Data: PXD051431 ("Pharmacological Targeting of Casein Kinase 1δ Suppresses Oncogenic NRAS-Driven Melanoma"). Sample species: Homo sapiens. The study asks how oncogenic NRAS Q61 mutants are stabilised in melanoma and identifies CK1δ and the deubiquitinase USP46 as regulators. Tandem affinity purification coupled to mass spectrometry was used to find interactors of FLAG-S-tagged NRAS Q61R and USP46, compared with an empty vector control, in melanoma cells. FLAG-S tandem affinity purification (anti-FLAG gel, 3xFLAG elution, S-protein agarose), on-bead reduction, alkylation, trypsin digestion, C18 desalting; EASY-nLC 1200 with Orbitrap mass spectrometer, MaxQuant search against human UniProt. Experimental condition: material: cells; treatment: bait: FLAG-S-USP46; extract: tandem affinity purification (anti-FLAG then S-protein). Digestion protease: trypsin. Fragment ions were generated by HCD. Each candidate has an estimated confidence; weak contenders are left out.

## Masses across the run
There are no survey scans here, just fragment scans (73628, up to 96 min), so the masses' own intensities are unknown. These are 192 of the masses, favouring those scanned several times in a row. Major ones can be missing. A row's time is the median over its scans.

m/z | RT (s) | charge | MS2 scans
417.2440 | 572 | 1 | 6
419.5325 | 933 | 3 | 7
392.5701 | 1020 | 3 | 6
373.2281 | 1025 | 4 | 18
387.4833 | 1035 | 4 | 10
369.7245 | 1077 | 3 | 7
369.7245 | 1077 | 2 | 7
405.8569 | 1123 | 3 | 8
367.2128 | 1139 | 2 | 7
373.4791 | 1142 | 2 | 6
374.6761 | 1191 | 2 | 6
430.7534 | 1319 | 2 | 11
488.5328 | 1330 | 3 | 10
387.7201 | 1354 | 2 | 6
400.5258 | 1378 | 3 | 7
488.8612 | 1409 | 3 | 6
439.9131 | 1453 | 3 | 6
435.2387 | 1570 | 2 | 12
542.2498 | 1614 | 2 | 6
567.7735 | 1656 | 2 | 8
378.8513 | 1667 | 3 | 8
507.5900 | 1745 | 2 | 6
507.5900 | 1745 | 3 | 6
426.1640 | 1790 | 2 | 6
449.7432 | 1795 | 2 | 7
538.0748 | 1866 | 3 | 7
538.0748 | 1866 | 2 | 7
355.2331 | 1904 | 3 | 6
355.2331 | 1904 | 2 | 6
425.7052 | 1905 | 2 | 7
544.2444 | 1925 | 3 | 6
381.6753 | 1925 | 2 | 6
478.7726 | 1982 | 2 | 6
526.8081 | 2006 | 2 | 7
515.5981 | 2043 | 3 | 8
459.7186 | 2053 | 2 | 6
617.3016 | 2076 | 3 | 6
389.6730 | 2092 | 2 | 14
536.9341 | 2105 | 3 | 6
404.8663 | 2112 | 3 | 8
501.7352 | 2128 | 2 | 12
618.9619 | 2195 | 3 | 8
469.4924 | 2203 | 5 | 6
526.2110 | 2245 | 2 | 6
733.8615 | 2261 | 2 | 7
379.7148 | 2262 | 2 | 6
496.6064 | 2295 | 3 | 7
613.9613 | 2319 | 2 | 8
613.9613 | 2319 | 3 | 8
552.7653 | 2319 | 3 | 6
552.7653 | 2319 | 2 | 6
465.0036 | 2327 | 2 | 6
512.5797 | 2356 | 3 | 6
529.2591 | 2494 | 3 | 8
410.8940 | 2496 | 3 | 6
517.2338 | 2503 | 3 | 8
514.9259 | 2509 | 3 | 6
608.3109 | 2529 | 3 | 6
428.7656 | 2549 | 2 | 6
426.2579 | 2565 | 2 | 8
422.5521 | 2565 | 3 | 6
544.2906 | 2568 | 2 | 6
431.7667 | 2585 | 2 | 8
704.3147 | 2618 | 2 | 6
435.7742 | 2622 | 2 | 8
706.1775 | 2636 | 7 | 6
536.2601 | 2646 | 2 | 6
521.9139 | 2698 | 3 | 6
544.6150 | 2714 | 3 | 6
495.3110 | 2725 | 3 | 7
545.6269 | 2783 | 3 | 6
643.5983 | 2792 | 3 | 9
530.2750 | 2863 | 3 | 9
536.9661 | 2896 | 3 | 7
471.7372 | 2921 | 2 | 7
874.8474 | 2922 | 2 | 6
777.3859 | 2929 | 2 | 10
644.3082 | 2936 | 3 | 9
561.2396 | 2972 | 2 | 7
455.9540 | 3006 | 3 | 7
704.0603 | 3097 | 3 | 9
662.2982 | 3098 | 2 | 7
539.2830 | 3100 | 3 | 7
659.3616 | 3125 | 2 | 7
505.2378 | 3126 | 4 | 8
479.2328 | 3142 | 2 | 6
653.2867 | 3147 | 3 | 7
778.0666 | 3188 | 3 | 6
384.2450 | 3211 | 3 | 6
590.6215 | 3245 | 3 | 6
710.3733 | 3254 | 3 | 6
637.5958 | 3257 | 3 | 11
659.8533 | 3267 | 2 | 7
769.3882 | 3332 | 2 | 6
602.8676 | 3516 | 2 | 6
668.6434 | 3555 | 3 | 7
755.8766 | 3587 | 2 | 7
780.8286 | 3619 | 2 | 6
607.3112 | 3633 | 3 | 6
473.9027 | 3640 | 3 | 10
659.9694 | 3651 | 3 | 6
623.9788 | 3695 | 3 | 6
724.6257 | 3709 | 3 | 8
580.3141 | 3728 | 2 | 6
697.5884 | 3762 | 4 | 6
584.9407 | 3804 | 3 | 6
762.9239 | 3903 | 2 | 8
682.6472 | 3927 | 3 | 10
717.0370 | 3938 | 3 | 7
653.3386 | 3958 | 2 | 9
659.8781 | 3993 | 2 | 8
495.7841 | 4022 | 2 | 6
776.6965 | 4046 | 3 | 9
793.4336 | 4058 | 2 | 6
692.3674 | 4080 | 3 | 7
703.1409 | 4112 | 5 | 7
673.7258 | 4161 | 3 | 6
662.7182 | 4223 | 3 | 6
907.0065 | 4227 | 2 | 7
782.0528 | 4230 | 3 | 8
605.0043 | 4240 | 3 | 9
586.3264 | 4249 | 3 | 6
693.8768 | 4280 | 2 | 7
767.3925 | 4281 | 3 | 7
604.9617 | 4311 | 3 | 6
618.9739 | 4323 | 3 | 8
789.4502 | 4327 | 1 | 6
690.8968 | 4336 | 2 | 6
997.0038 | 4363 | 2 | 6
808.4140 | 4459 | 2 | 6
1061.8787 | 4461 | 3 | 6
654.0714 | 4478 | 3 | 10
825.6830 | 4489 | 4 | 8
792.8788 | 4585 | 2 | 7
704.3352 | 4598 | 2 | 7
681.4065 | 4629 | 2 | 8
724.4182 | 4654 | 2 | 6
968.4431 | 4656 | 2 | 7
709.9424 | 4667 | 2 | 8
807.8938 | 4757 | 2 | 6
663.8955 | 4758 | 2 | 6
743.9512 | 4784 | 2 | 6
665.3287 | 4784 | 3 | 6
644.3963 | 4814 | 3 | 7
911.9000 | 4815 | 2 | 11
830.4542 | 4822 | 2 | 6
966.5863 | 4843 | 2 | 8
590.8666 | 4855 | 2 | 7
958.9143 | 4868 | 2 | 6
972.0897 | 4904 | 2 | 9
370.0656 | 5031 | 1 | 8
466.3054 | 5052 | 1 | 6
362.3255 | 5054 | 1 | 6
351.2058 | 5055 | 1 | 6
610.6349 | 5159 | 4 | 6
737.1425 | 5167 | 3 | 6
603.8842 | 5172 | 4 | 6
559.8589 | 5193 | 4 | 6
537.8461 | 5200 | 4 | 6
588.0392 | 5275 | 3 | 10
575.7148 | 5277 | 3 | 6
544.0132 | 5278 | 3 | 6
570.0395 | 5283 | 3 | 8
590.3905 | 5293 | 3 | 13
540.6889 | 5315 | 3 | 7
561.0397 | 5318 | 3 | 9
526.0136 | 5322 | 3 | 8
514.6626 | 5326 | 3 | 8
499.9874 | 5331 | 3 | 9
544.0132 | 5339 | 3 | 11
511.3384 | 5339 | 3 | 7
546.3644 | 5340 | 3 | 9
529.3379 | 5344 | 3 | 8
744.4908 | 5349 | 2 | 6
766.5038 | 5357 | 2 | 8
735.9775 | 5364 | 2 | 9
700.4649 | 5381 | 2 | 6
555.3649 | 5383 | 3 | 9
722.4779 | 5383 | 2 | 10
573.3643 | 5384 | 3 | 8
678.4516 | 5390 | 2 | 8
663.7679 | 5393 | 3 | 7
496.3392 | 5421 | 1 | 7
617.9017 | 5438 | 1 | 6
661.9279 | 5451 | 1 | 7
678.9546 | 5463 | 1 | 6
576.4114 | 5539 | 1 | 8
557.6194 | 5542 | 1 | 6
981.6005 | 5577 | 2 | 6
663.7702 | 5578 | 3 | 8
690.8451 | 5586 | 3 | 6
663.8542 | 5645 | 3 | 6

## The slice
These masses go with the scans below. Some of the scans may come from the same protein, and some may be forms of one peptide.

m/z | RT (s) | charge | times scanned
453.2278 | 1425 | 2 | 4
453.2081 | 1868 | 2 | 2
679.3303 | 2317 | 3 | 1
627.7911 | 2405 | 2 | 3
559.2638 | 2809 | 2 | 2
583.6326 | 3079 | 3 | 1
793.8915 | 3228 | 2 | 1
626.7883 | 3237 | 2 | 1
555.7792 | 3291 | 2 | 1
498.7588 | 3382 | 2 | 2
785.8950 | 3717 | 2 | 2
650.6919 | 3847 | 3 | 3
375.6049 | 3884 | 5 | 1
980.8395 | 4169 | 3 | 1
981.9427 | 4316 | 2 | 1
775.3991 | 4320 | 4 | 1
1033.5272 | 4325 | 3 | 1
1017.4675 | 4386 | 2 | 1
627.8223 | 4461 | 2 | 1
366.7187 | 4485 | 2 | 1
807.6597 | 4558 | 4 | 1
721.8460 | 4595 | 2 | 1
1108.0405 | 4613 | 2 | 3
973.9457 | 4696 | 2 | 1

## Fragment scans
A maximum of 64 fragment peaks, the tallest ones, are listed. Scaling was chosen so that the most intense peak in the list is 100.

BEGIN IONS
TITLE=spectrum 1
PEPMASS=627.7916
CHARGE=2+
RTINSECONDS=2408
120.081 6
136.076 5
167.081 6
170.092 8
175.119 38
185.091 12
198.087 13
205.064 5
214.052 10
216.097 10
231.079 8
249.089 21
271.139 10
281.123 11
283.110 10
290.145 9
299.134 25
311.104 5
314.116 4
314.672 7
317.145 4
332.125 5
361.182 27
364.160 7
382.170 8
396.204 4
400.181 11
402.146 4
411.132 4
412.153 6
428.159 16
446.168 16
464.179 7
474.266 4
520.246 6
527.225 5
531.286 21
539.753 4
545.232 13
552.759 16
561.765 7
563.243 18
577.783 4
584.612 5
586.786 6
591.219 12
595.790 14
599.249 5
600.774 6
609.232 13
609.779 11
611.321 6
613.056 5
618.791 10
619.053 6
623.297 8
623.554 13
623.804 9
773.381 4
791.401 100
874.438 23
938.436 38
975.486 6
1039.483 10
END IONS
Plausible peptides:
1. GGTTM[Oxidation]YPGIADR [99%]
Fragment ions: 791.401 (y7), 938.436 (y8), 175.119 (y1), 361.182 (y3), 299.134 (b4-18), 874.438 (y8-64), 249.089 (internal TM[Oxidation]), 531.286 (y5), 563.243 (b6-64), 446.168 (b5-18), 595.790 (precursor-64^2), 198.087 (b3-18), 609.232 (b6-18), 400.181 (b5-64), 1039.483 (y9), 283.110 (internal M[Oxidation]Y-28), 216.097 (b3), 618.791 (precursor-18^2), 290.145 (y2), 231.079 (internal TM[Oxidation]-18), 464.179 (b5), 314.672 (y6^2), 561.765 (y10-18^2), 520.246 (y9^2), 412.153 (internal TM[Oxidation]Y), 975.486 (y9-64), 311.104 (internal M[Oxidation]Y), 136.076 (immonium Y), 474.266 (y4), 396.204 (y7^2), 317.145 (b4)

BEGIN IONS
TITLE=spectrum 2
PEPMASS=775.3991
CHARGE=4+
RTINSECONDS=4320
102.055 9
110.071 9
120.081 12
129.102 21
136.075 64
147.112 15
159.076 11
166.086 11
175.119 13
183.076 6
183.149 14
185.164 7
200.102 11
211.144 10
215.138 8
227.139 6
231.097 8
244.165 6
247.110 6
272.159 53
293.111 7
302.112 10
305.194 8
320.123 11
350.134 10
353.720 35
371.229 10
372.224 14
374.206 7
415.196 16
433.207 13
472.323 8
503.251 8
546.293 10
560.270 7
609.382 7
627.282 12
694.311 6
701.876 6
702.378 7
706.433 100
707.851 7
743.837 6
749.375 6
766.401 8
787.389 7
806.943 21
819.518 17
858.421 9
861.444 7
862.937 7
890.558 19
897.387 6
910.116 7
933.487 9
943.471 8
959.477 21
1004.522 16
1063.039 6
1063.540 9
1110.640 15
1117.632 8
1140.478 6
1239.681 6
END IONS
Plausible peptides:
1. TGIVM[Oxidation]DSGDGVTHTVPIYEGYALPHAILR [98%]
Fragment ions: 706.433 (y6), 136.075 (immonium Y), 272.159 (b3), 353.720 (y6^2), 806.943 (y14^2), 890.558 (y8), 819.518 (y7), 1110.640 (y10), 183.149 (internal PI-28), 175.119 (y1), 159.076 (b2), 350.134 (internal YEG), 211.144 (internal PI), 371.229 (b4), 110.071 (immonium H), 102.055 (immonium E), 305.194 (y5^2), 503.251 (internal PIYE), 472.323 (y4), 374.206 (internal PIY), 910.116 (y25^3), 609.382 (y5), 560.270 (internal PIYEG), 293.111 (internal YE), 702.378 (y12^2 13C), 743.837 (b15^2), 701.876 (y12^2), 244.165 (a3), 694.311 (b14^2), 1239.681 (y11), 247.110 (internal VM[Oxidation])

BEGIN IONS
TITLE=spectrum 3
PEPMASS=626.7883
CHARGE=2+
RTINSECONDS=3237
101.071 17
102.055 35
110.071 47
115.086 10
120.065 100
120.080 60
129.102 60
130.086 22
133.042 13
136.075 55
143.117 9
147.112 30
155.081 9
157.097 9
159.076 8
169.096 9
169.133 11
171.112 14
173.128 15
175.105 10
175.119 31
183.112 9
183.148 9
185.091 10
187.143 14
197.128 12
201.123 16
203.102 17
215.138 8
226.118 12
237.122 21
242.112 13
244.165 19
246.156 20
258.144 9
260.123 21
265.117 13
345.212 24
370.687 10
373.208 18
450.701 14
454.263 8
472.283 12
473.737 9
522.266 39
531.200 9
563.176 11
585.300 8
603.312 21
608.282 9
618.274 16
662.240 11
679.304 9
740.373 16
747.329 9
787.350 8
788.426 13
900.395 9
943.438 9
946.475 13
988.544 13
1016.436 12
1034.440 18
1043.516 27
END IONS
Plausible peptides:
1. TTGIVMDSGDGVT [99%]
Fragment ions: 120.065 (y1), 102.055 (y1-18), 345.212 (a4), 603.312 (b6), 260.123 (b3), 373.208 (b4), 1034.440 (b11), 203.102 (b2), 201.123 (y2-18), 618.274 (precursor-17^2), 242.112 (b3-18), 472.283 (b5), 1016.436 (b11-18), 175.105 (a2), 185.091 (b2-18), 258.144 (y3-18), 454.263 (b5-18), 585.300 (b6-18)

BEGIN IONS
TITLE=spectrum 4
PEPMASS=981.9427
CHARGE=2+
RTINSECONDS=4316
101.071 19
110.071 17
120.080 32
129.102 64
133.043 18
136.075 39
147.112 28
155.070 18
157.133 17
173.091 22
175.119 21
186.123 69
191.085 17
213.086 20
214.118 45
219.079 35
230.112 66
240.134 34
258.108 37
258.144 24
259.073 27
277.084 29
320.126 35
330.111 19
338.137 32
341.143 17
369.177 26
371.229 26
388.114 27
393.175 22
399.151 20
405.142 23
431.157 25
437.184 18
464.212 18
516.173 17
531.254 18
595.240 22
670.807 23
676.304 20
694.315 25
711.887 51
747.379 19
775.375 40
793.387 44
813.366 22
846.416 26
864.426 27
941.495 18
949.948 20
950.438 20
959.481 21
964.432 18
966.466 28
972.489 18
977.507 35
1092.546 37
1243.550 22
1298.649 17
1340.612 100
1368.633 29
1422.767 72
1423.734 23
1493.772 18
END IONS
Plausible peptides:
1. EKLC[Carbamidomethyl]YVALDFEQEM[Oxidation]AT [99%]
Fragment ions: 793.387 (b6), 775.375 (b6-18), 136.075 (immonium Y), 1092.546 (b9), 977.507 (b8), 320.126 (y3-18), 240.134 (b2-18), 338.137 (y3), 120.080 (immonium F), 1368.633 (b11), 864.426 (b7), 846.416 (b7-18), 371.229 (b3), 694.315 (b5), 258.144 (b2), 405.142 (internal QEM[Oxidation]), 173.091 (y2-18), 813.366 (b13^2), 595.240 (y5), 676.304 (b5-18), 101.071 (immonium Q), 531.254 (b4), 133.043 (immonium C(cam)), 437.184 (internal LC[Carbamidomethyl]Y)

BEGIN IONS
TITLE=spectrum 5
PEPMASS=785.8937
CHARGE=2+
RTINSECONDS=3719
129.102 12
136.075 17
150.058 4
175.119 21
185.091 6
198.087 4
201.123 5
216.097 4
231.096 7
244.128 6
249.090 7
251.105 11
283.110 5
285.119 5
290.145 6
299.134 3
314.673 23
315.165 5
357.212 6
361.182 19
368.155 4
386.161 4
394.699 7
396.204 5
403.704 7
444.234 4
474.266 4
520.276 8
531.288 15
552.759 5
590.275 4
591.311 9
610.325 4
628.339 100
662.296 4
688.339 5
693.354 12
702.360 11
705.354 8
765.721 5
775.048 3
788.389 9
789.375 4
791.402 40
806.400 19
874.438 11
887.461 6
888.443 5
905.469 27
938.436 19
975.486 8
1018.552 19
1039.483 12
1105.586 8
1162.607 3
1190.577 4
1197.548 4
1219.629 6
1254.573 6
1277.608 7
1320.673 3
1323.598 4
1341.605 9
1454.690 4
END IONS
Plausible peptides:
1. KDLYANTVLSGGTTM [99%]
Fragment ions: 905.469 (b8), 806.400 (b7), 1018.552 (b9), 136.075 (immonium Y), 251.105 (y2), 702.360 (b14-18^2), 591.311 (b5), 788.389 (b7-18), 1105.586 (b10), 705.354 (b6), 520.276 (b4), 394.699 (b7-18^2), 403.704 (b7^2), 887.461 (b8-18), 244.128 (b2), 357.212 (b3), 1219.629 (b12), 315.165 (internal NTV), 888.443 (b8-17), 216.097 (internal GGT), 150.058 (y1), 198.087 (internal GGT-18), 1197.548 (y12-17), 444.234 (b8-18^2), 789.375 (b7-17), 1320.673 (b13), 1162.607 (b11)

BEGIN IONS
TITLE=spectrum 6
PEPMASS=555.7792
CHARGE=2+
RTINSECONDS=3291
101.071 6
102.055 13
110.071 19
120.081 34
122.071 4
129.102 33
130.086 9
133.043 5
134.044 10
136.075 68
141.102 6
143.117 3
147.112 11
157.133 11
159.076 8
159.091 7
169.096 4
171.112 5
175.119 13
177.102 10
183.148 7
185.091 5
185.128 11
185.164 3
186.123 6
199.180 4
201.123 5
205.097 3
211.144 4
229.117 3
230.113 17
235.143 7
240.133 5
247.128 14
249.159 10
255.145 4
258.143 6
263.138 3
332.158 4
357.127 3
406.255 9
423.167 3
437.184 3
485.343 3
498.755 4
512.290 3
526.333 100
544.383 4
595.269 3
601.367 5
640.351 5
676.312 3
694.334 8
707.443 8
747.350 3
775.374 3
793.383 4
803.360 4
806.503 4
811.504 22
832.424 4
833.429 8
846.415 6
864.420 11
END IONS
Compared with scan 4, this peptide measures about 852.33 Da lighter. Shared peaks include scan 4's b2, b6 and b7.
Plausible peptides:
1. EKLC[Carbamidomethyl]YVALD [75%]
2. anything else [25%]
Fragment ions: 136.075 (immonium Y), 247.128 (y2), 102.055 (a1), 864.420 (b7), 134.044 (y1), 694.334 (b5), 258.143 (b2), 846.415 (b7-18), 240.133 (b2-18), 133.043 (immonium C(cam)), 793.383 (b6), 676.312 (b5-18), 775.374 (b6-18), 423.167 (internal C[Carbamidomethyl]YV), 437.184 (internal LC[Carbamidomethyl]Y), 229.117 (y2-18)

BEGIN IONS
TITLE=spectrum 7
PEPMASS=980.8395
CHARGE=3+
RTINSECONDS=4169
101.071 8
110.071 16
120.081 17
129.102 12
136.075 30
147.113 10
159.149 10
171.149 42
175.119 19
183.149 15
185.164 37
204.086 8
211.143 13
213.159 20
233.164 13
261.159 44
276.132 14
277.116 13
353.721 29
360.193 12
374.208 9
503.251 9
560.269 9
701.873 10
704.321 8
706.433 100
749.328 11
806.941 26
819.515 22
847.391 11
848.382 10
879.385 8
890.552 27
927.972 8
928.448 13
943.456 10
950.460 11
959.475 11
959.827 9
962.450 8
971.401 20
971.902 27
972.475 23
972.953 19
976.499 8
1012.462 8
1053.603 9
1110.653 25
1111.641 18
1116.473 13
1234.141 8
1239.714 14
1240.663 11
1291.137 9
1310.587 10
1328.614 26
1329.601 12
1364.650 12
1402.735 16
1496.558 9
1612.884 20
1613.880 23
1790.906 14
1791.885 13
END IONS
Compared with scan 2, the neutral mass is about 158.07 Da lighter. Recurring here: scan 2's y1, y6, y6^2, y7, y8, y10, y12^2 and y14^2. Shifted by that mass: scan 2's b4 to 213.159 (b2 here).
Plausible peptides:
1. IVM[Oxidation]DSGDGVTHTVPIYEGYALPHAILR [90%]
Fragment ions: 706.433 (y6), 185.164 (a2), 136.075 (immonium Y), 353.721 (y6^2), 890.552 (y8), 1328.614 (b13), 806.941 (y14^2), 1110.653 (y10), 1613.880 (y14 13C), 819.515 (y7), 213.159 (b2), 1612.884 (y14), 175.119 (y1), 110.071 (immonium H), 1402.735 (y12), 183.149 (internal PI-28), 211.143 (internal PI), 1364.650 (y25^2), 360.193 (b3), 1310.587 (b13-18), 701.873 (y12^2), 1053.603 (y9), 560.269 (internal PIYEG), 374.208 (internal PIY), 503.251 (internal PIYE), 1291.137 (y24^2), 704.321 (b14-18^2)

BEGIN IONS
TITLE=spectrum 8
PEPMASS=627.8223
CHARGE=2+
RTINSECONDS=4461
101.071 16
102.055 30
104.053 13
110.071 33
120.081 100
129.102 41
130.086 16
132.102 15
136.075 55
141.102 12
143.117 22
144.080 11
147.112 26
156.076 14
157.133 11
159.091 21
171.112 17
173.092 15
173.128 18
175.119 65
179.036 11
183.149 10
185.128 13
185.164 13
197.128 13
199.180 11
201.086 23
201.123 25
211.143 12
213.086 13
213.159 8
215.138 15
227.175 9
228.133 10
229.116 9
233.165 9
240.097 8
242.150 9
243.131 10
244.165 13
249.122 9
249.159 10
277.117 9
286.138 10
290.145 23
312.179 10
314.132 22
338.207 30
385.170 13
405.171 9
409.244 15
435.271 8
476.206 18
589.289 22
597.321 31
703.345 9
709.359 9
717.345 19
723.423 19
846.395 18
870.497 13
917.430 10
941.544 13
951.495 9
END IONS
Plausible peptides:
1. [Gln->pyro-Glu]-QLLAEQLADDR [99%]
Fragment ions: 175.119 (y1), 102.055 (immonium E), 338.207 (b3), 290.145 (y2), 589.289 (y5), 717.345 (y6), 476.206 (y4), 846.395 (y7), 101.071 (immonium Q), 409.244 (b4), 197.128 (a2), 917.430 (y8), 405.171 (y3)

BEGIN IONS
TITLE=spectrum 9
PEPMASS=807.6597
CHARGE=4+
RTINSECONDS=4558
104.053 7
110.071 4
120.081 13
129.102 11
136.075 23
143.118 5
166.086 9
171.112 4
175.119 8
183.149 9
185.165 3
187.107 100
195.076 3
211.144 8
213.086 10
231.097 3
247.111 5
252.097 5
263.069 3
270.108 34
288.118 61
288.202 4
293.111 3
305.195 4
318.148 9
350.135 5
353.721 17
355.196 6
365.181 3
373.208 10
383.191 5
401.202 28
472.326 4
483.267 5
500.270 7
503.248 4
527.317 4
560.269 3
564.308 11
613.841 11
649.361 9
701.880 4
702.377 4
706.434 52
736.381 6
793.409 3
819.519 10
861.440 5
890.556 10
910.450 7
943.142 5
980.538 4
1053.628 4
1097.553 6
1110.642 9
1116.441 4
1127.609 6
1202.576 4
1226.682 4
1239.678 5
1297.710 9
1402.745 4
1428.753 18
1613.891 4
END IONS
Against scan 2, the neutral mass is about 129.04 Da heavier. Shared peaks include scan 2's y5^2, y6, y6^2, y7, y8, y10, y11 and y12^2. Moved by the same mass: scan 2's b2 to 288.118 (b3 here), b3 to 401.202 (b4 here), b4 to 500.270 (b5 here).
Plausible peptides:
1. [Formyl]-TTGIVM[Oxidation]DSGDGVTHTVPIYEGYALPHAILR [90%]
Fragment ions: 288.118 (b3), 706.434 (y6), 270.108 (b3-18), 401.202 (b4), 136.075 (immonium Y), 353.721 (y6^2), 890.556 (y8), 819.519 (y7), 213.086 (b2-18), 373.208 (a4), 183.149 (internal PI-28), 1110.642 (y10), 211.144 (internal PI), 175.119 (y1), 500.270 (b5), 104.053 (immonium M), 247.111 (internal VM[Oxidation]), 143.118 (internal GI-28), 350.135 (internal YEG), 383.191 (b4-18), 943.142 (y26^3), 1239.678 (y11), 702.377 (y12^2 13C), 503.248 (internal PIYE), 305.195 (y5^2), 527.317 (y9^2), 110.071 (immonium H), 1402.745 (y12), 472.326 (y4), 171.112 (internal GI), 1053.628 (y9), 701.880 (y12^2), 288.202 (y2), 560.269 (internal PIYEG), 293.111 (internal YE), 263.069 (internal M[Oxidation]D), 231.097 (b2)

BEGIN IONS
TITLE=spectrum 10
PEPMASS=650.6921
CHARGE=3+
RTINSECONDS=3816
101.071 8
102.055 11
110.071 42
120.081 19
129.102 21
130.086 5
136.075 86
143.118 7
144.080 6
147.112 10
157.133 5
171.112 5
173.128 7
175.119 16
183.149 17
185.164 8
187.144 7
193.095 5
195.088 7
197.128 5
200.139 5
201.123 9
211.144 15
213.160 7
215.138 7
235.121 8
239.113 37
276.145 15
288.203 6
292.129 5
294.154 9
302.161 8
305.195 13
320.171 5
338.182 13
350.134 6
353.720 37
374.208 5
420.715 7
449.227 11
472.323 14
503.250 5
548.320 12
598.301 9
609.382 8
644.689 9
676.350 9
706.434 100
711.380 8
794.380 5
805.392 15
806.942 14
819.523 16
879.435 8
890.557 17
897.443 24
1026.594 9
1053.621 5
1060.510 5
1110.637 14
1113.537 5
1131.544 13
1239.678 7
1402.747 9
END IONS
Compared with scan 7, this peptide measures about 990.44 Da lighter. Shared peaks include scan 7's y6, y6^2, y7, y8, y9, y10, y12 and y14^2. Moved by the same mass: scan 7's b13 to 338.182 (b3 here).
Plausible peptides:
1. HTVPIYEGYALPHAILR [99%]
Fragment ions: 706.434 (y6), 136.075 (immonium Y), 110.071 (immonium H), 353.720 (y6^2), 239.113 (b2), 897.443 (b8), 890.557 (y8), 183.149 (internal PI-28), 175.119 (y1), 819.523 (y7), 211.144 (internal PI), 1110.637 (y10), 472.323 (y4), 806.942 (y14^2), 305.195 (y5^2), 338.182 (b3), 1131.544 (b10), 548.320 (b5), 449.227 (b8^2), 102.055 (immonium E), 201.123 (internal TV), 1402.747 (y12), 644.689 (precursor-18^3), 235.121 (internal PH), 711.380 (b6), 609.382 (y5), 879.435 (b8-18), 173.128 (internal TV-28), 420.715 (b7^2), 1239.678 (y11), 350.134 (internal YEG), 288.203 (y2), 1060.510 (b9), 1113.537 (b10-18), 197.128 (internal VP), 320.171 (b3-18), 292.129 (internal GYA), 1053.621 (y9), 503.250 (internal PIYE), 374.208 (internal PIY)

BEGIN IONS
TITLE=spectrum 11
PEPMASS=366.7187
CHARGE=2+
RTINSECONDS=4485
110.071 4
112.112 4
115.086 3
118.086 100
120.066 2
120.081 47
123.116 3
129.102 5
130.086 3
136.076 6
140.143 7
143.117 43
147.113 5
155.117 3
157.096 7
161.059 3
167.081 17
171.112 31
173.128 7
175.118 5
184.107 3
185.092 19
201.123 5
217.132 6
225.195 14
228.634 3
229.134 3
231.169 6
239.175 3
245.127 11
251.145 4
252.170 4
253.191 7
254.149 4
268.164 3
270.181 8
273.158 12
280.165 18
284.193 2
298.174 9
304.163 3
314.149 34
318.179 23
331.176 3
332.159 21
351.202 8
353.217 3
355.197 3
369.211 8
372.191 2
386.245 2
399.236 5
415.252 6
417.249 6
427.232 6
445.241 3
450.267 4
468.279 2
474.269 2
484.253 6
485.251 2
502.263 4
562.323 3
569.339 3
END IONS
Plausible peptides:
1. AVFPSIV [75%]
2. anything else [25%]
Fragment ions: 118.086 (y1), 120.081 (immonium F), 143.117 (a2), 314.149 (internal FPS-18), 171.112 (b2), 318.179 (b3), 332.159 (internal FPS), 185.092 (internal PS), 280.165 (internal PSI-18), 167.081 (internal PS-18), 245.127 (internal FP), 298.174 (internal PSI), 157.096 (internal PS-28), 173.128 (internal SI-28), 231.169 (y2), 484.253 (b5-18), 217.132 (internal FP-28), 415.252 (y4), 201.123 (internal SI), 502.263 (b5), 445.241 (internal FPSI), 562.323 (y5), 474.269 (a5)

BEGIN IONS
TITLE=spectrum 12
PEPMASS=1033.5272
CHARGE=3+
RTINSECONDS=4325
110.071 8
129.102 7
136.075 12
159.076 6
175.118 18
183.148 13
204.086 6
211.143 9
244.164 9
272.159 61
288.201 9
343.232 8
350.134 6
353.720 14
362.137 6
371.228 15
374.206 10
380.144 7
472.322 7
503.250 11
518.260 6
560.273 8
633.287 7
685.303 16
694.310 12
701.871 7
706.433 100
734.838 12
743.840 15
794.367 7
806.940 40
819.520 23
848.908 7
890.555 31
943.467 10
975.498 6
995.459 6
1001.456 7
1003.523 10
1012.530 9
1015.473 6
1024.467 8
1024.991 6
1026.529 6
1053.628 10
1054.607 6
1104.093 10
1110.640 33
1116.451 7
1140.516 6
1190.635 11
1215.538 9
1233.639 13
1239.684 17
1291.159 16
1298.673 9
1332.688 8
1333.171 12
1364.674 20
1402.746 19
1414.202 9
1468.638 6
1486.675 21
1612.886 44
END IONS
Same neutral mass as scan 2, in a different charge state and at about the same time. The peaks in common include scan 2's y6, y6^2, y7, y8, y10, y11, y12^2 and y14^2.
Plausible peptides:
1. TGIVM[Oxidation]DSGDGVTHTVPIYEGYALPHAILR [99%]
Fragment ions: 706.433 (y6), 272.159 (b3), 1612.886 (y14), 806.940 (y14^2), 1110.640 (y10), 890.555 (y8), 819.520 (y7), 1486.675 (b15), 1364.674 (y25^2), 1402.746 (y12), 175.118 (y1), 1239.684 (y11), 1291.159 (y24^2), 685.303 (b14-18^2), 371.228 (b4), 743.840 (b15^2), 353.720 (y6^2), 1233.639 (y23^2), 183.148 (internal PI-28), 734.838 (b15-18^2), 694.310 (b14^2), 136.075 (immonium Y), 503.250 (internal PIYE), 1053.628 (y9), 374.206 (internal PIY), 1104.093 (y20^2), 288.201 (y2), 1414.202 (y26^2), 211.143 (internal PI), 244.164 (a3), 110.071 (immonium H), 343.232 (a4), 560.273 (internal PIYEG), 848.908 (b17^2), 633.287 (b6), 701.871 (y12^2), 472.322 (y4), 362.137 (internal VM[Oxidation]D), 1140.516 (b22^2), 518.260 (b5), 159.076 (b2), 350.134 (internal YEG)

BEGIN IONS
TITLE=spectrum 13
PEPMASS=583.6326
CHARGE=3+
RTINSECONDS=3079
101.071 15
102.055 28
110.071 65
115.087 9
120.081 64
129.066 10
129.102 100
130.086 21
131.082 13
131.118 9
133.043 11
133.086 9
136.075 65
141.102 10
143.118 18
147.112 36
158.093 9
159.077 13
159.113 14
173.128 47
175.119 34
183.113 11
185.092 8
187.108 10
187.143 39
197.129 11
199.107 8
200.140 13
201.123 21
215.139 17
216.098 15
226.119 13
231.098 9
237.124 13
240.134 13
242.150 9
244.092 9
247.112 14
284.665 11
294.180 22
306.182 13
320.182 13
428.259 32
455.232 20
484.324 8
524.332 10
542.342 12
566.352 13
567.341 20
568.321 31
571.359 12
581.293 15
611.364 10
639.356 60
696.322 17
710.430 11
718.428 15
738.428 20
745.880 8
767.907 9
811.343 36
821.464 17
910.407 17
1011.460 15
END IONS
Plausible peptides:
1. RPSNLAVTVDDSAEFK [99%]
Fragment ions: 129.102 (y1-18), 120.081 (immonium F), 639.356 (b6), 811.343 (y7), 147.112 (y1), 568.321 (b5), 102.055 (immonium E), 294.180 (y2), 130.086 (y1-17), 738.428 (b7), 455.232 (b4), 910.407 (y8), 821.464 (b8-18), 696.322 (y6), 1011.460 (y9), 581.293 (y5), 320.182 (b6^2), 710.430 (a7), 284.665 (b5^2), 611.364 (a6)

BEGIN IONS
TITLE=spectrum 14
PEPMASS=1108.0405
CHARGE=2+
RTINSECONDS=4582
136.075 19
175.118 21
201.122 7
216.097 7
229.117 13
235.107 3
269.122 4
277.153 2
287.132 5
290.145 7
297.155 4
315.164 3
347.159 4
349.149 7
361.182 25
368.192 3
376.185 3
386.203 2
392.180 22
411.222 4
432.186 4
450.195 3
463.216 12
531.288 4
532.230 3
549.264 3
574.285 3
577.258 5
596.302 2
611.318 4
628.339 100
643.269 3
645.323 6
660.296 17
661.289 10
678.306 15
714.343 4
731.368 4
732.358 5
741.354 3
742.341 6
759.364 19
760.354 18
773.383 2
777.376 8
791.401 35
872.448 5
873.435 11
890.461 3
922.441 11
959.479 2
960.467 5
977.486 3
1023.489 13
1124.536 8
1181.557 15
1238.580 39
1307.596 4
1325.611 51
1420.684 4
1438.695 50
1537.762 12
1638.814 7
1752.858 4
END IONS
Compared with scan 1, this peptide measures about 960.50 Da heavier. Shared peaks include scan 1's y1, y2, y3, y5 and y7.
Plausible peptides:
1. DLYANTVLSGGTTMYPGIADR [99%]
Fragment ions: 628.339 (y6), 1325.611 (y13), 1438.695 (y14), 1238.580 (y12), 791.401 (y7), 361.182 (y3), 392.180 (b3), 175.118 (y1), 136.075 (immonium Y), 759.364 (b7-18), 760.354 (b7-17), 660.296 (b6-18), 1181.557 (y11), 678.306 (b6), 229.117 (b2), 1023.489 (y9), 463.216 (b4), 1537.762 (y15), 873.435 (b8-17), 922.441 (y8), 777.376 (b7), 1124.536 (y10), 349.149 (internal YAN), 1638.814 (y16), 290.145 (y2), 201.122 (a2), 216.097 (internal NT), 287.132 (internal ANT), 577.258 (b5), 872.448 (b8-18), 960.467 (b9-17), 531.288 (y5), 1420.684 (y14-18), 1752.858 (y17), 269.122 (internal ANT-18), 1307.596 (y13-18), 297.155 (internal NTV-18), 611.318 (y6-17), 890.461 (b8), 450.195 (internal YANT), 235.107 (internal YA), 315.164 (internal NTV), 977.486 (b9), 549.264 (a5), 959.479 (b9-18), 386.203 (internal ANTV), 277.153 (internal LY)

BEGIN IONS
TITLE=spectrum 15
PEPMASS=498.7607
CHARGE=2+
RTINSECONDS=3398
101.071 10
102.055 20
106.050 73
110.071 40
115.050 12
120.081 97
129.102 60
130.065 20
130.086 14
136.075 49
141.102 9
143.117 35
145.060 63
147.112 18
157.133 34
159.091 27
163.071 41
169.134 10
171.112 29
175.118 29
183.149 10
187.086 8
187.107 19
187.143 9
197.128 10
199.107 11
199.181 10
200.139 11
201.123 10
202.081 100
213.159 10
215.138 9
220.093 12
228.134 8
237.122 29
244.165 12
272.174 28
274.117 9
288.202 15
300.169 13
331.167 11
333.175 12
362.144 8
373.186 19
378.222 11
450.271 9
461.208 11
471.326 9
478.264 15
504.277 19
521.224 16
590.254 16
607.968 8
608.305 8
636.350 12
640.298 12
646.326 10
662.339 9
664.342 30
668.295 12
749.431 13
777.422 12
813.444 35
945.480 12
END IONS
Plausible peptides:
1. KYSVWIGGS [99%]
Fragment ions: 202.081 (y3-18), 106.050 (y1), 145.060 (y2-18), 136.075 (immonium Y), 163.071 (y2), 664.342 (b5), 159.091 (immonium W), 373.186 (internal SVW), 478.264 (b4), 749.431 (a6), 220.093 (y3), 777.422 (b6), 333.175 (y4), 636.350 (a5), 646.326 (b5-18), 450.271 (a4), 228.134 (internal IGG)

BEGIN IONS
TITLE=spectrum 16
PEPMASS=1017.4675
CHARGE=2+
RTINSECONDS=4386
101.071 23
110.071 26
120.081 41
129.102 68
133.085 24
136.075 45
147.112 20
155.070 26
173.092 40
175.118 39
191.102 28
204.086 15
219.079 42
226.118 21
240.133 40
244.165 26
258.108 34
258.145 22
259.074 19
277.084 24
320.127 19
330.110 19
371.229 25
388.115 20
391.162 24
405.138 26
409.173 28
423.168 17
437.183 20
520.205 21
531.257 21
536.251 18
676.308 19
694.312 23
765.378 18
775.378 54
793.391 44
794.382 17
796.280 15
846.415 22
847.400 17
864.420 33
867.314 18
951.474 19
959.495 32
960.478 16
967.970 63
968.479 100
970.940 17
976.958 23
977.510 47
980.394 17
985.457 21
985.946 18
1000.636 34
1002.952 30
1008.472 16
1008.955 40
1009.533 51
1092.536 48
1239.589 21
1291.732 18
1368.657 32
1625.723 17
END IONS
Against scan 4, the neutral mass is about 71.05 Da heavier. Recurring here: that scan's b3, b4, b5, b6, b7, b8, b9 and b11.
Plausible peptides:
1. EKLC[Carbamidomethyl]YVALDFEQEM[Oxidation]ATA [99%]
Fragment ions: 775.378 (b6-18), 1092.536 (b9), 977.510 (b8), 136.075 (immonium Y), 793.391 (b6), 219.079 (internal M[Oxidation]A), 120.081 (immonium F), 240.133 (b2-18), 173.092 (y2-18), 1008.955 (precursor-17^2), 258.108 (internal EQ), 864.420 (b7), 959.495 (b8-18), 1368.657 (b11), 409.173 (y4), 191.102 (y2), 371.229 (b3), 277.084 (internal EM[Oxidation]), 391.162 (y4-18), 101.071 (immonium Q), 694.312 (b5), 258.145 (b2), 846.415 (b7-18), 531.257 (b4), 985.457 (precursor-64^2), 520.205 (y5-18), 1239.589 (b10), 437.183 (internal LC[Carbamidomethyl]Y), 259.074 (internal EM[Oxidation]-18), 320.127 (internal M[Oxidation]AT), 676.308 (b5-18), 536.251 (internal LC[Carbamidomethyl]YV), 847.400 (b7-17), 1625.723 (b13), 423.168 (internal C[Carbamidomethyl]YV), 1008.472 (precursor-18^2), 960.478 (b8-17)

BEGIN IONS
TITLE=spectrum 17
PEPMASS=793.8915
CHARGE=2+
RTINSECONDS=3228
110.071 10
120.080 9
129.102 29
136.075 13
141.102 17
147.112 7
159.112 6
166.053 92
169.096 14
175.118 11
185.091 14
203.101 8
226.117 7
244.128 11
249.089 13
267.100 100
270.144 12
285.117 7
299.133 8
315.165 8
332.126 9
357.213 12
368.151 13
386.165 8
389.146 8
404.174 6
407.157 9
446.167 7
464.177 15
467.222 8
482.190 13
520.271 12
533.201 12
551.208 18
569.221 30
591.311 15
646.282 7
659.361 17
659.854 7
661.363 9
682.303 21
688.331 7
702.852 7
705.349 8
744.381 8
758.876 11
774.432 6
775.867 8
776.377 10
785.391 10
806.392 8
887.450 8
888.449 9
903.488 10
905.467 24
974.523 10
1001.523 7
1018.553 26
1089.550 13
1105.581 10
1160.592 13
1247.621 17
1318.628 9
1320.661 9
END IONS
Against scan 5, the neutral mass is about 16.00 Da heavier. Recurring here: that scan's b4, b5, b6, b7, b8, b9, b10 and b13. Moved by the same mass: scan 5's y1 to 166.053, y2 to 267.100.
Plausible peptides:
1. KDLYANTVLSGGTTM[Oxidation] [99%]
Fragment ions: 267.100 (y2), 166.053 (y1), 569.221 (y6), 1018.553 (b9), 905.467 (b8), 682.303 (y7), 551.208 (y6-18), 591.311 (b5), 464.177 (y5-18), 368.151 (y3), 136.075 (immonium Y), 482.190 (y5), 249.089 (y2-18), 520.271 (b4), 357.213 (b3), 244.128 (b2), 1105.581 (b10), 1320.661 (b13), 888.449 (b8-17), 407.157 (y4-18), 887.450 (b8-18), 315.165 (internal NTV), 203.101 (y2-64), 806.392 (b7), 705.349 (b6), 688.331 (b6-17), 226.117 (b2-18), 702.852 (b14-17^2), 1001.523 (b9-17)

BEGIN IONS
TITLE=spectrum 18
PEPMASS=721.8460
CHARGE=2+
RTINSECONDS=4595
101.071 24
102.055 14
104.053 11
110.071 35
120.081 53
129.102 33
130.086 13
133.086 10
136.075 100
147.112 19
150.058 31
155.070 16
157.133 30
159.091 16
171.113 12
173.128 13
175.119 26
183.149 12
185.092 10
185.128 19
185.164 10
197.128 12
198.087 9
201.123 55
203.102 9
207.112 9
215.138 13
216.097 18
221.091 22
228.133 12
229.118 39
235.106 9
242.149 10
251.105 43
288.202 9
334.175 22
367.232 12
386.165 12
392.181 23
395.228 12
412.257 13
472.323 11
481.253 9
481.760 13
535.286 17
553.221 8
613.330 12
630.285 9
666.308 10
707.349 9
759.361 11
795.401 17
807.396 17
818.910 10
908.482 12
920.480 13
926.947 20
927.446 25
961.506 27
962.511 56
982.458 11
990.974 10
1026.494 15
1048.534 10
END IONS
Against scan 5, this peptide measures about 128.10 Da lighter. Shared peaks include scan 5's y1 and y2. Shifted by that mass: that scan's b3 to 229.118 (b2 here), b4 to 392.181 (b3 here).
Plausible peptides:
1. DLYANTVLSGGTTM [80%]
2. anything else [20%]
Fragment ions: 136.075 (immonium Y), 201.123 (a2), 251.105 (y2), 229.118 (b2), 150.058 (y1), 392.181 (b3), 216.097 (internal GGT), 104.053 (immonium M), 759.361 (b7-18), 666.308 (y7), 198.087 (internal GGT-18)

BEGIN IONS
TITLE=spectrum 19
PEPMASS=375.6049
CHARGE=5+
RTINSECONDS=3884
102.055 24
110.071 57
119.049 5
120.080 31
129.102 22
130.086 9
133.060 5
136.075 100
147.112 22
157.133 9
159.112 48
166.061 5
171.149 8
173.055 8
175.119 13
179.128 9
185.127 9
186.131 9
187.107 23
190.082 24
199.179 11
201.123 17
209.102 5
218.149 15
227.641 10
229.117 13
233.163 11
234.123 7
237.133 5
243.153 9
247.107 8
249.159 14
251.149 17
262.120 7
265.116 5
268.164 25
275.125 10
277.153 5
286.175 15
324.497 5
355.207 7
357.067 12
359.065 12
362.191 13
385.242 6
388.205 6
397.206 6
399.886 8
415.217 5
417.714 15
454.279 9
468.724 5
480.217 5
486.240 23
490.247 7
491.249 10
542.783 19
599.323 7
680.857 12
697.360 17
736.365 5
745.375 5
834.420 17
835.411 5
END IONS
Plausible peptides:
1. VSVVEYLLHHGADVHAK [99%]
Fragment ions: 136.075 (immonium Y), 110.071 (immonium H), 159.112 (a2), 268.164 (b3-18), 102.055 (immonium E), 486.240 (y9^2), 187.107 (b2), 129.102 (y1-18), 147.112 (y1), 542.783 (y10^2), 834.420 (y8), 697.360 (y7), 251.149 (internal LH), 201.123 (y2-17), 286.175 (b3), 417.714 (y8^2), 218.149 (y2), 249.159 (internal YL-28), 229.117 (internal VE), 362.191 (y10^3), 680.857 (y12^2), 491.249 (internal VVEY), 227.641 (y4^2), 275.125 (internal HH), 454.279 (y4), 130.086 (y1-17), 399.886 (y11^3), 599.323 (y11^2), 355.207 (y3), 385.242 (b4), 388.205 (internal LHH), 209.102 (internal HA), 415.217 (internal SVVE), 324.497 (y9^3), 277.153 (internal YL), 745.375 (y13^2), 237.133 (internal VH)

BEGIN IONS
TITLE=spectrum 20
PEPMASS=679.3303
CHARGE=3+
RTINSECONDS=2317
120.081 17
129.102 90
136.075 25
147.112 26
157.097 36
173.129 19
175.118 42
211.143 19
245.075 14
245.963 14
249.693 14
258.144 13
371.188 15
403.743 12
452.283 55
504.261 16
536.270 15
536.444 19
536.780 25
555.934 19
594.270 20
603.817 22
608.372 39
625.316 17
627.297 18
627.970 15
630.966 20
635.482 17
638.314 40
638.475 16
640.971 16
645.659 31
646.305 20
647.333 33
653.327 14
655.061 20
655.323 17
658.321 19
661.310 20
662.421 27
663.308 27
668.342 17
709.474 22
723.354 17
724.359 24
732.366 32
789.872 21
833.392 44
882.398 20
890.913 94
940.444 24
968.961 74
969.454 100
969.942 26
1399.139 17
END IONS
Plausible peptides:
1. VGVDSDQEHLGVPENERR [99%]
Fragment ions: 969.454 (y17^2 13C), 890.913 (y15^2), 129.102 (a2), 968.961 (y17^2), 833.392 (y14^2), 175.118 (y1), 157.097 (b2), 732.366 (y12^2), 940.444 (y16^2), 603.817 (y10^2), 789.872 (y13^2), 882.398 (y15-17^2), 646.305 (y17^3), 658.321 (b13-18^2), 627.297 (y16^3), 668.342 (y11^2), 723.354 (y12-18^2), 371.188 (b4)

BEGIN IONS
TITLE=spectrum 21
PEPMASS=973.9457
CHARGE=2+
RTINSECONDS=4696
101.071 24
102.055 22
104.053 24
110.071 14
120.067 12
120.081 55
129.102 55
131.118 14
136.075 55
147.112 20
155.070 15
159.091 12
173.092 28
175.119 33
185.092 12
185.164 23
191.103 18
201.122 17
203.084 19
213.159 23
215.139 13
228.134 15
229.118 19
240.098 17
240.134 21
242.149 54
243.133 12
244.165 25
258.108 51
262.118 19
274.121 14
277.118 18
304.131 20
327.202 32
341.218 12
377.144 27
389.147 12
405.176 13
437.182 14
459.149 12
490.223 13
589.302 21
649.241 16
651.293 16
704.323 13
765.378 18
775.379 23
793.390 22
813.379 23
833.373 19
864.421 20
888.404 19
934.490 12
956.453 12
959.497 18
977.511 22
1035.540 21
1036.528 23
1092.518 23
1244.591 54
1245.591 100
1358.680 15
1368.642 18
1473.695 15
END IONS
Compared with scan 4, this peptide measures about 15.99 Da lighter. Shared peaks include that scan's b6, b7, b8, b11 and b13^2.
Plausible peptides:
1. EKLC[Carbamidomethyl]YVALDFEQEMAT [99%]
Fragment ions: 120.081 (immonium F), 136.075 (immonium Y), 173.092 (y2-18), 101.071 (immonium Q), 104.053 (immonium M), 775.379 (b6-18), 1092.518 (b9), 813.379 (b13^2), 977.511 (b8), 793.390 (b6), 102.055 (a1), 240.134 (b2-18), 304.131 (y3-18), 864.421 (b7), 1368.642 (b11), 959.497 (b8-18), 191.103 (y2), 437.182 (internal LC[Carbamidomethyl]Y), 405.176 (internal FEQ), 120.067 (y1), 389.147 (internal QEM)

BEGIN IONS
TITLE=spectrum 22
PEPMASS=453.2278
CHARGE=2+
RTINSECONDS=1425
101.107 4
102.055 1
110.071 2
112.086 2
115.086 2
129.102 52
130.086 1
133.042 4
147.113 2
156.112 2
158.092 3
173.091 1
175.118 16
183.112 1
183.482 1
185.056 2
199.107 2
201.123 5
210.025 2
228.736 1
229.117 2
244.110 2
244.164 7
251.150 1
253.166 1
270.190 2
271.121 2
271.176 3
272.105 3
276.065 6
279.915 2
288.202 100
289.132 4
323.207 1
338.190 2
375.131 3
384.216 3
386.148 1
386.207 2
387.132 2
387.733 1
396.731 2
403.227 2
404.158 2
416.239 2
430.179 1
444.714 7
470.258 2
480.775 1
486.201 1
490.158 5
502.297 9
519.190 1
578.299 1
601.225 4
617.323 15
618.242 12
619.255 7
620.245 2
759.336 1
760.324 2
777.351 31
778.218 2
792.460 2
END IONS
Plausible peptides:
1. KC[Carbamidomethyl]DVDIR [99%]
Fragment ions: 288.202 (y2), 777.351 (y6), 175.118 (y1), 617.323 (y5), 502.297 (y4), 444.714 (precursor-17^2), 276.065 (internal C[Carbamidomethyl]D), 490.158 (internal C[Carbamidomethyl]DVD), 201.123 (internal DI-28), 601.225 (b5-17), 289.132 (b2), 133.042 (immonium C(cam)), 101.107 (a1), 271.176 (y2-17), 375.131 (internal C[Carbamidomethyl]DV), 272.105 (b2-17), 158.092 (y1-17), 271.121 (b2-18), 760.324 (y6-17), 404.158 (b3), 403.227 (y3), 387.132 (b3-17), 112.086 (immonium R-17), 229.117 (internal DI), 270.190 (y2-18), 486.201 (b4-17), 386.148 (b3-18), 759.336 (y6-18)

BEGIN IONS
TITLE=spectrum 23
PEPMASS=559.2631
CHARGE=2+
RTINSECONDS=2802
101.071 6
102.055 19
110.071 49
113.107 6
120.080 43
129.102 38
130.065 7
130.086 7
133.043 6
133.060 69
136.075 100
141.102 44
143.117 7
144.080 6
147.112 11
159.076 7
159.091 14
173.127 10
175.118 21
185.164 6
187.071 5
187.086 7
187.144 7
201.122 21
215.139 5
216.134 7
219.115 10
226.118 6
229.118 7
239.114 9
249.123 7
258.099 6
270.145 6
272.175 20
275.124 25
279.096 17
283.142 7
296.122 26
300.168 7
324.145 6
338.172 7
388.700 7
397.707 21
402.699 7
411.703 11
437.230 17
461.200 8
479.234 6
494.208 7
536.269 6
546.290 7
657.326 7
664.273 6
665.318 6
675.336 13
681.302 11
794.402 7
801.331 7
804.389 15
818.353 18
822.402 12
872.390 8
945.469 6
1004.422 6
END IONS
Plausible peptides:
1. IWHHTFYN [99%]
Fragment ions: 136.075 (immonium Y), 133.060 (y1), 110.071 (immonium H), 120.080 (immonium F), 296.122 (y2), 275.124 (internal HH), 272.175 (a2), 818.353 (y6), 279.096 (y2-17), 437.230 (b3), 804.389 (b6-18), 159.091 (immonium W), 675.336 (b5), 822.402 (b6), 411.703 (b6^2), 681.302 (y5), 239.114 (internal HT), 461.200 (internal WHH), 338.172 (b5^2), 300.168 (b2), 794.402 (a6), 494.208 (y7-17^2), 402.699 (b6-18^2), 657.326 (b5-18), 249.123 (internal TF), 801.331 (y6-17), 664.273 (y5-17), 324.145 (internal WH), 1004.422 (y7)

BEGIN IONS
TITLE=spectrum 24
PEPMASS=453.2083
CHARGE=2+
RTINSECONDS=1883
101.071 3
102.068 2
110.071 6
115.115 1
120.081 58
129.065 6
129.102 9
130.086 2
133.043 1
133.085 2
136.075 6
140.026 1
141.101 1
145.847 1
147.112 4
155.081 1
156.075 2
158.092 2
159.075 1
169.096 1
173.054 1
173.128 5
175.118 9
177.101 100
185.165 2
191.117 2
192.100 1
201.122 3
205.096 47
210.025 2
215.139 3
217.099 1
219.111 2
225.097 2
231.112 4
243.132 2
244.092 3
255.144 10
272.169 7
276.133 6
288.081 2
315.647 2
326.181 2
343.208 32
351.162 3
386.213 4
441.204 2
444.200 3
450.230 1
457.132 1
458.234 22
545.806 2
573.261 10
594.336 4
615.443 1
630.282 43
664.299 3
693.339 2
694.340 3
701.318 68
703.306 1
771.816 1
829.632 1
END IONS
Plausible peptides:
1. GFAGDDAPR [99%]
Fragment ions: 177.101 (a2), 701.318 (y7), 120.081 (immonium F), 205.096 (b2), 630.282 (y6), 343.208 (y3), 458.234 (y4), 573.261 (y5), 255.144 (y2-17), 175.118 (y1), 272.169 (y2), 129.065 (internal AG), 276.133 (b3), 444.200 (precursor-18^2), 244.092 (internal AGD), 101.071 (internal AG-28), 351.162 (y7^2), 158.092 (y1-17), 326.181 (y3-17), 191.117 (internal FA-28), 219.111 (internal FA), 441.204 (y4-17), 288.081 (internal GDD), 315.647 (y6^2), 141.101 (internal AP-28), 173.054 (internal GD), 169.096 (internal AP)

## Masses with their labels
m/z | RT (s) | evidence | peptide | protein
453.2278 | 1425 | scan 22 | KC[Carbamidomethyl]DVDIR | ACTG1 (or a close relative)
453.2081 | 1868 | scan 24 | GFAGDDAPR | ACTG1 (or a close relative)
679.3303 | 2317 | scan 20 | VGVDSDQEHLGVPENERR | SLC9A6
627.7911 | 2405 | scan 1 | GGTTM[Oxidation]YPGIADR | ACTG1 (or a close relative)
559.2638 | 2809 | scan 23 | IWHHTFYN | ACTG1 (or a close relative)
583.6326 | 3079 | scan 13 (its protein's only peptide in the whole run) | RPSNLAVTVDDSAEFK | ROBO1 (rests on one peptide)
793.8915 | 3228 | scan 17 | KDLYANTVLSGGTTM[Oxidation] | ACTG1 (or a close relative)
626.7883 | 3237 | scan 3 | TTGIVMDSGDGVT | ACTG1 (or a close relative)
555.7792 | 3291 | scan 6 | EKLC[Carbamidomethyl]YVALD (uncertain) | ACTG1 (or a close relative), if the peptide is right
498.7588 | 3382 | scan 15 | KYSVWIGGS | ACTG1 (or a close relative)
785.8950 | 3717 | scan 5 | KDLYANTVLSGGTTM | ACTG1 (or a close relative)
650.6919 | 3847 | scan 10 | HTVPIYEGYALPHAILR | ACTG1 (or a close relative)
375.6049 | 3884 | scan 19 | VSVVEYLLHHGADVHAK | TNKS
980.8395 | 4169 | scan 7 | IVM[Oxidation]DSGDGVTHTVPIYEGYALPHAILR | ACTG1 (or a close relative)
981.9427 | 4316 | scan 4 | EKLC[Carbamidomethyl]YVALDFEQEM[Oxidation]AT | ACTG1 (or a close relative)
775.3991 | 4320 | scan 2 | TGIVM[Oxidation]DSGDGVTHTVPIYEGYALPHAILR | ACTG1 (or a close relative)
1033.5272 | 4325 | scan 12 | TGIVM[Oxidation]DSGDGVTHTVPIYEGYALPHAILR | ACTG1 (or a close relative)
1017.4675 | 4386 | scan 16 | EKLC[Carbamidomethyl]YVALDFEQEM[Oxidation]ATA | ACTG1 (or a close relative)
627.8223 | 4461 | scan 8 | [Gln->pyro-Glu]-QLLAEQLADDR | STX16
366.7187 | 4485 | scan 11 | AVFPSIV (uncertain) | ACTG1 (or a close relative), if the peptide is right
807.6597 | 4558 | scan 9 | [Formyl]-TTGIVM[Oxidation]DSGDGVTHTVPIYEGYALPHAILR | ACTG1 (or a close relative)
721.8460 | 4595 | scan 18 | DLYANTVLSGGTTM (uncertain) | ACTG1 (or a close relative), if the peptide is right
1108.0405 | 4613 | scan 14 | DLYANTVLSGGTTMYPGIADR | ACTG1 (or a close relative)
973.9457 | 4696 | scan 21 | EKLC[Carbamidomethyl]YVALDFEQEMAT | ACTG1 (or a close relative)

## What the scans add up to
- Scans 1, 2, 3, 4, 5, 7, 9, 10, 12, 14, 15, 16, 17, 21, 22, 23 and 24: 14 peptides of Actin, cytoplasmic 2 (ACTG1, P63261). These scans cover residues 20-28, 85-92, 148-177, 214-230, 284-312 and 336-344 of its 375 residues. Each could also come from a close relative. Scans 6, 11 and 18 may belong here too.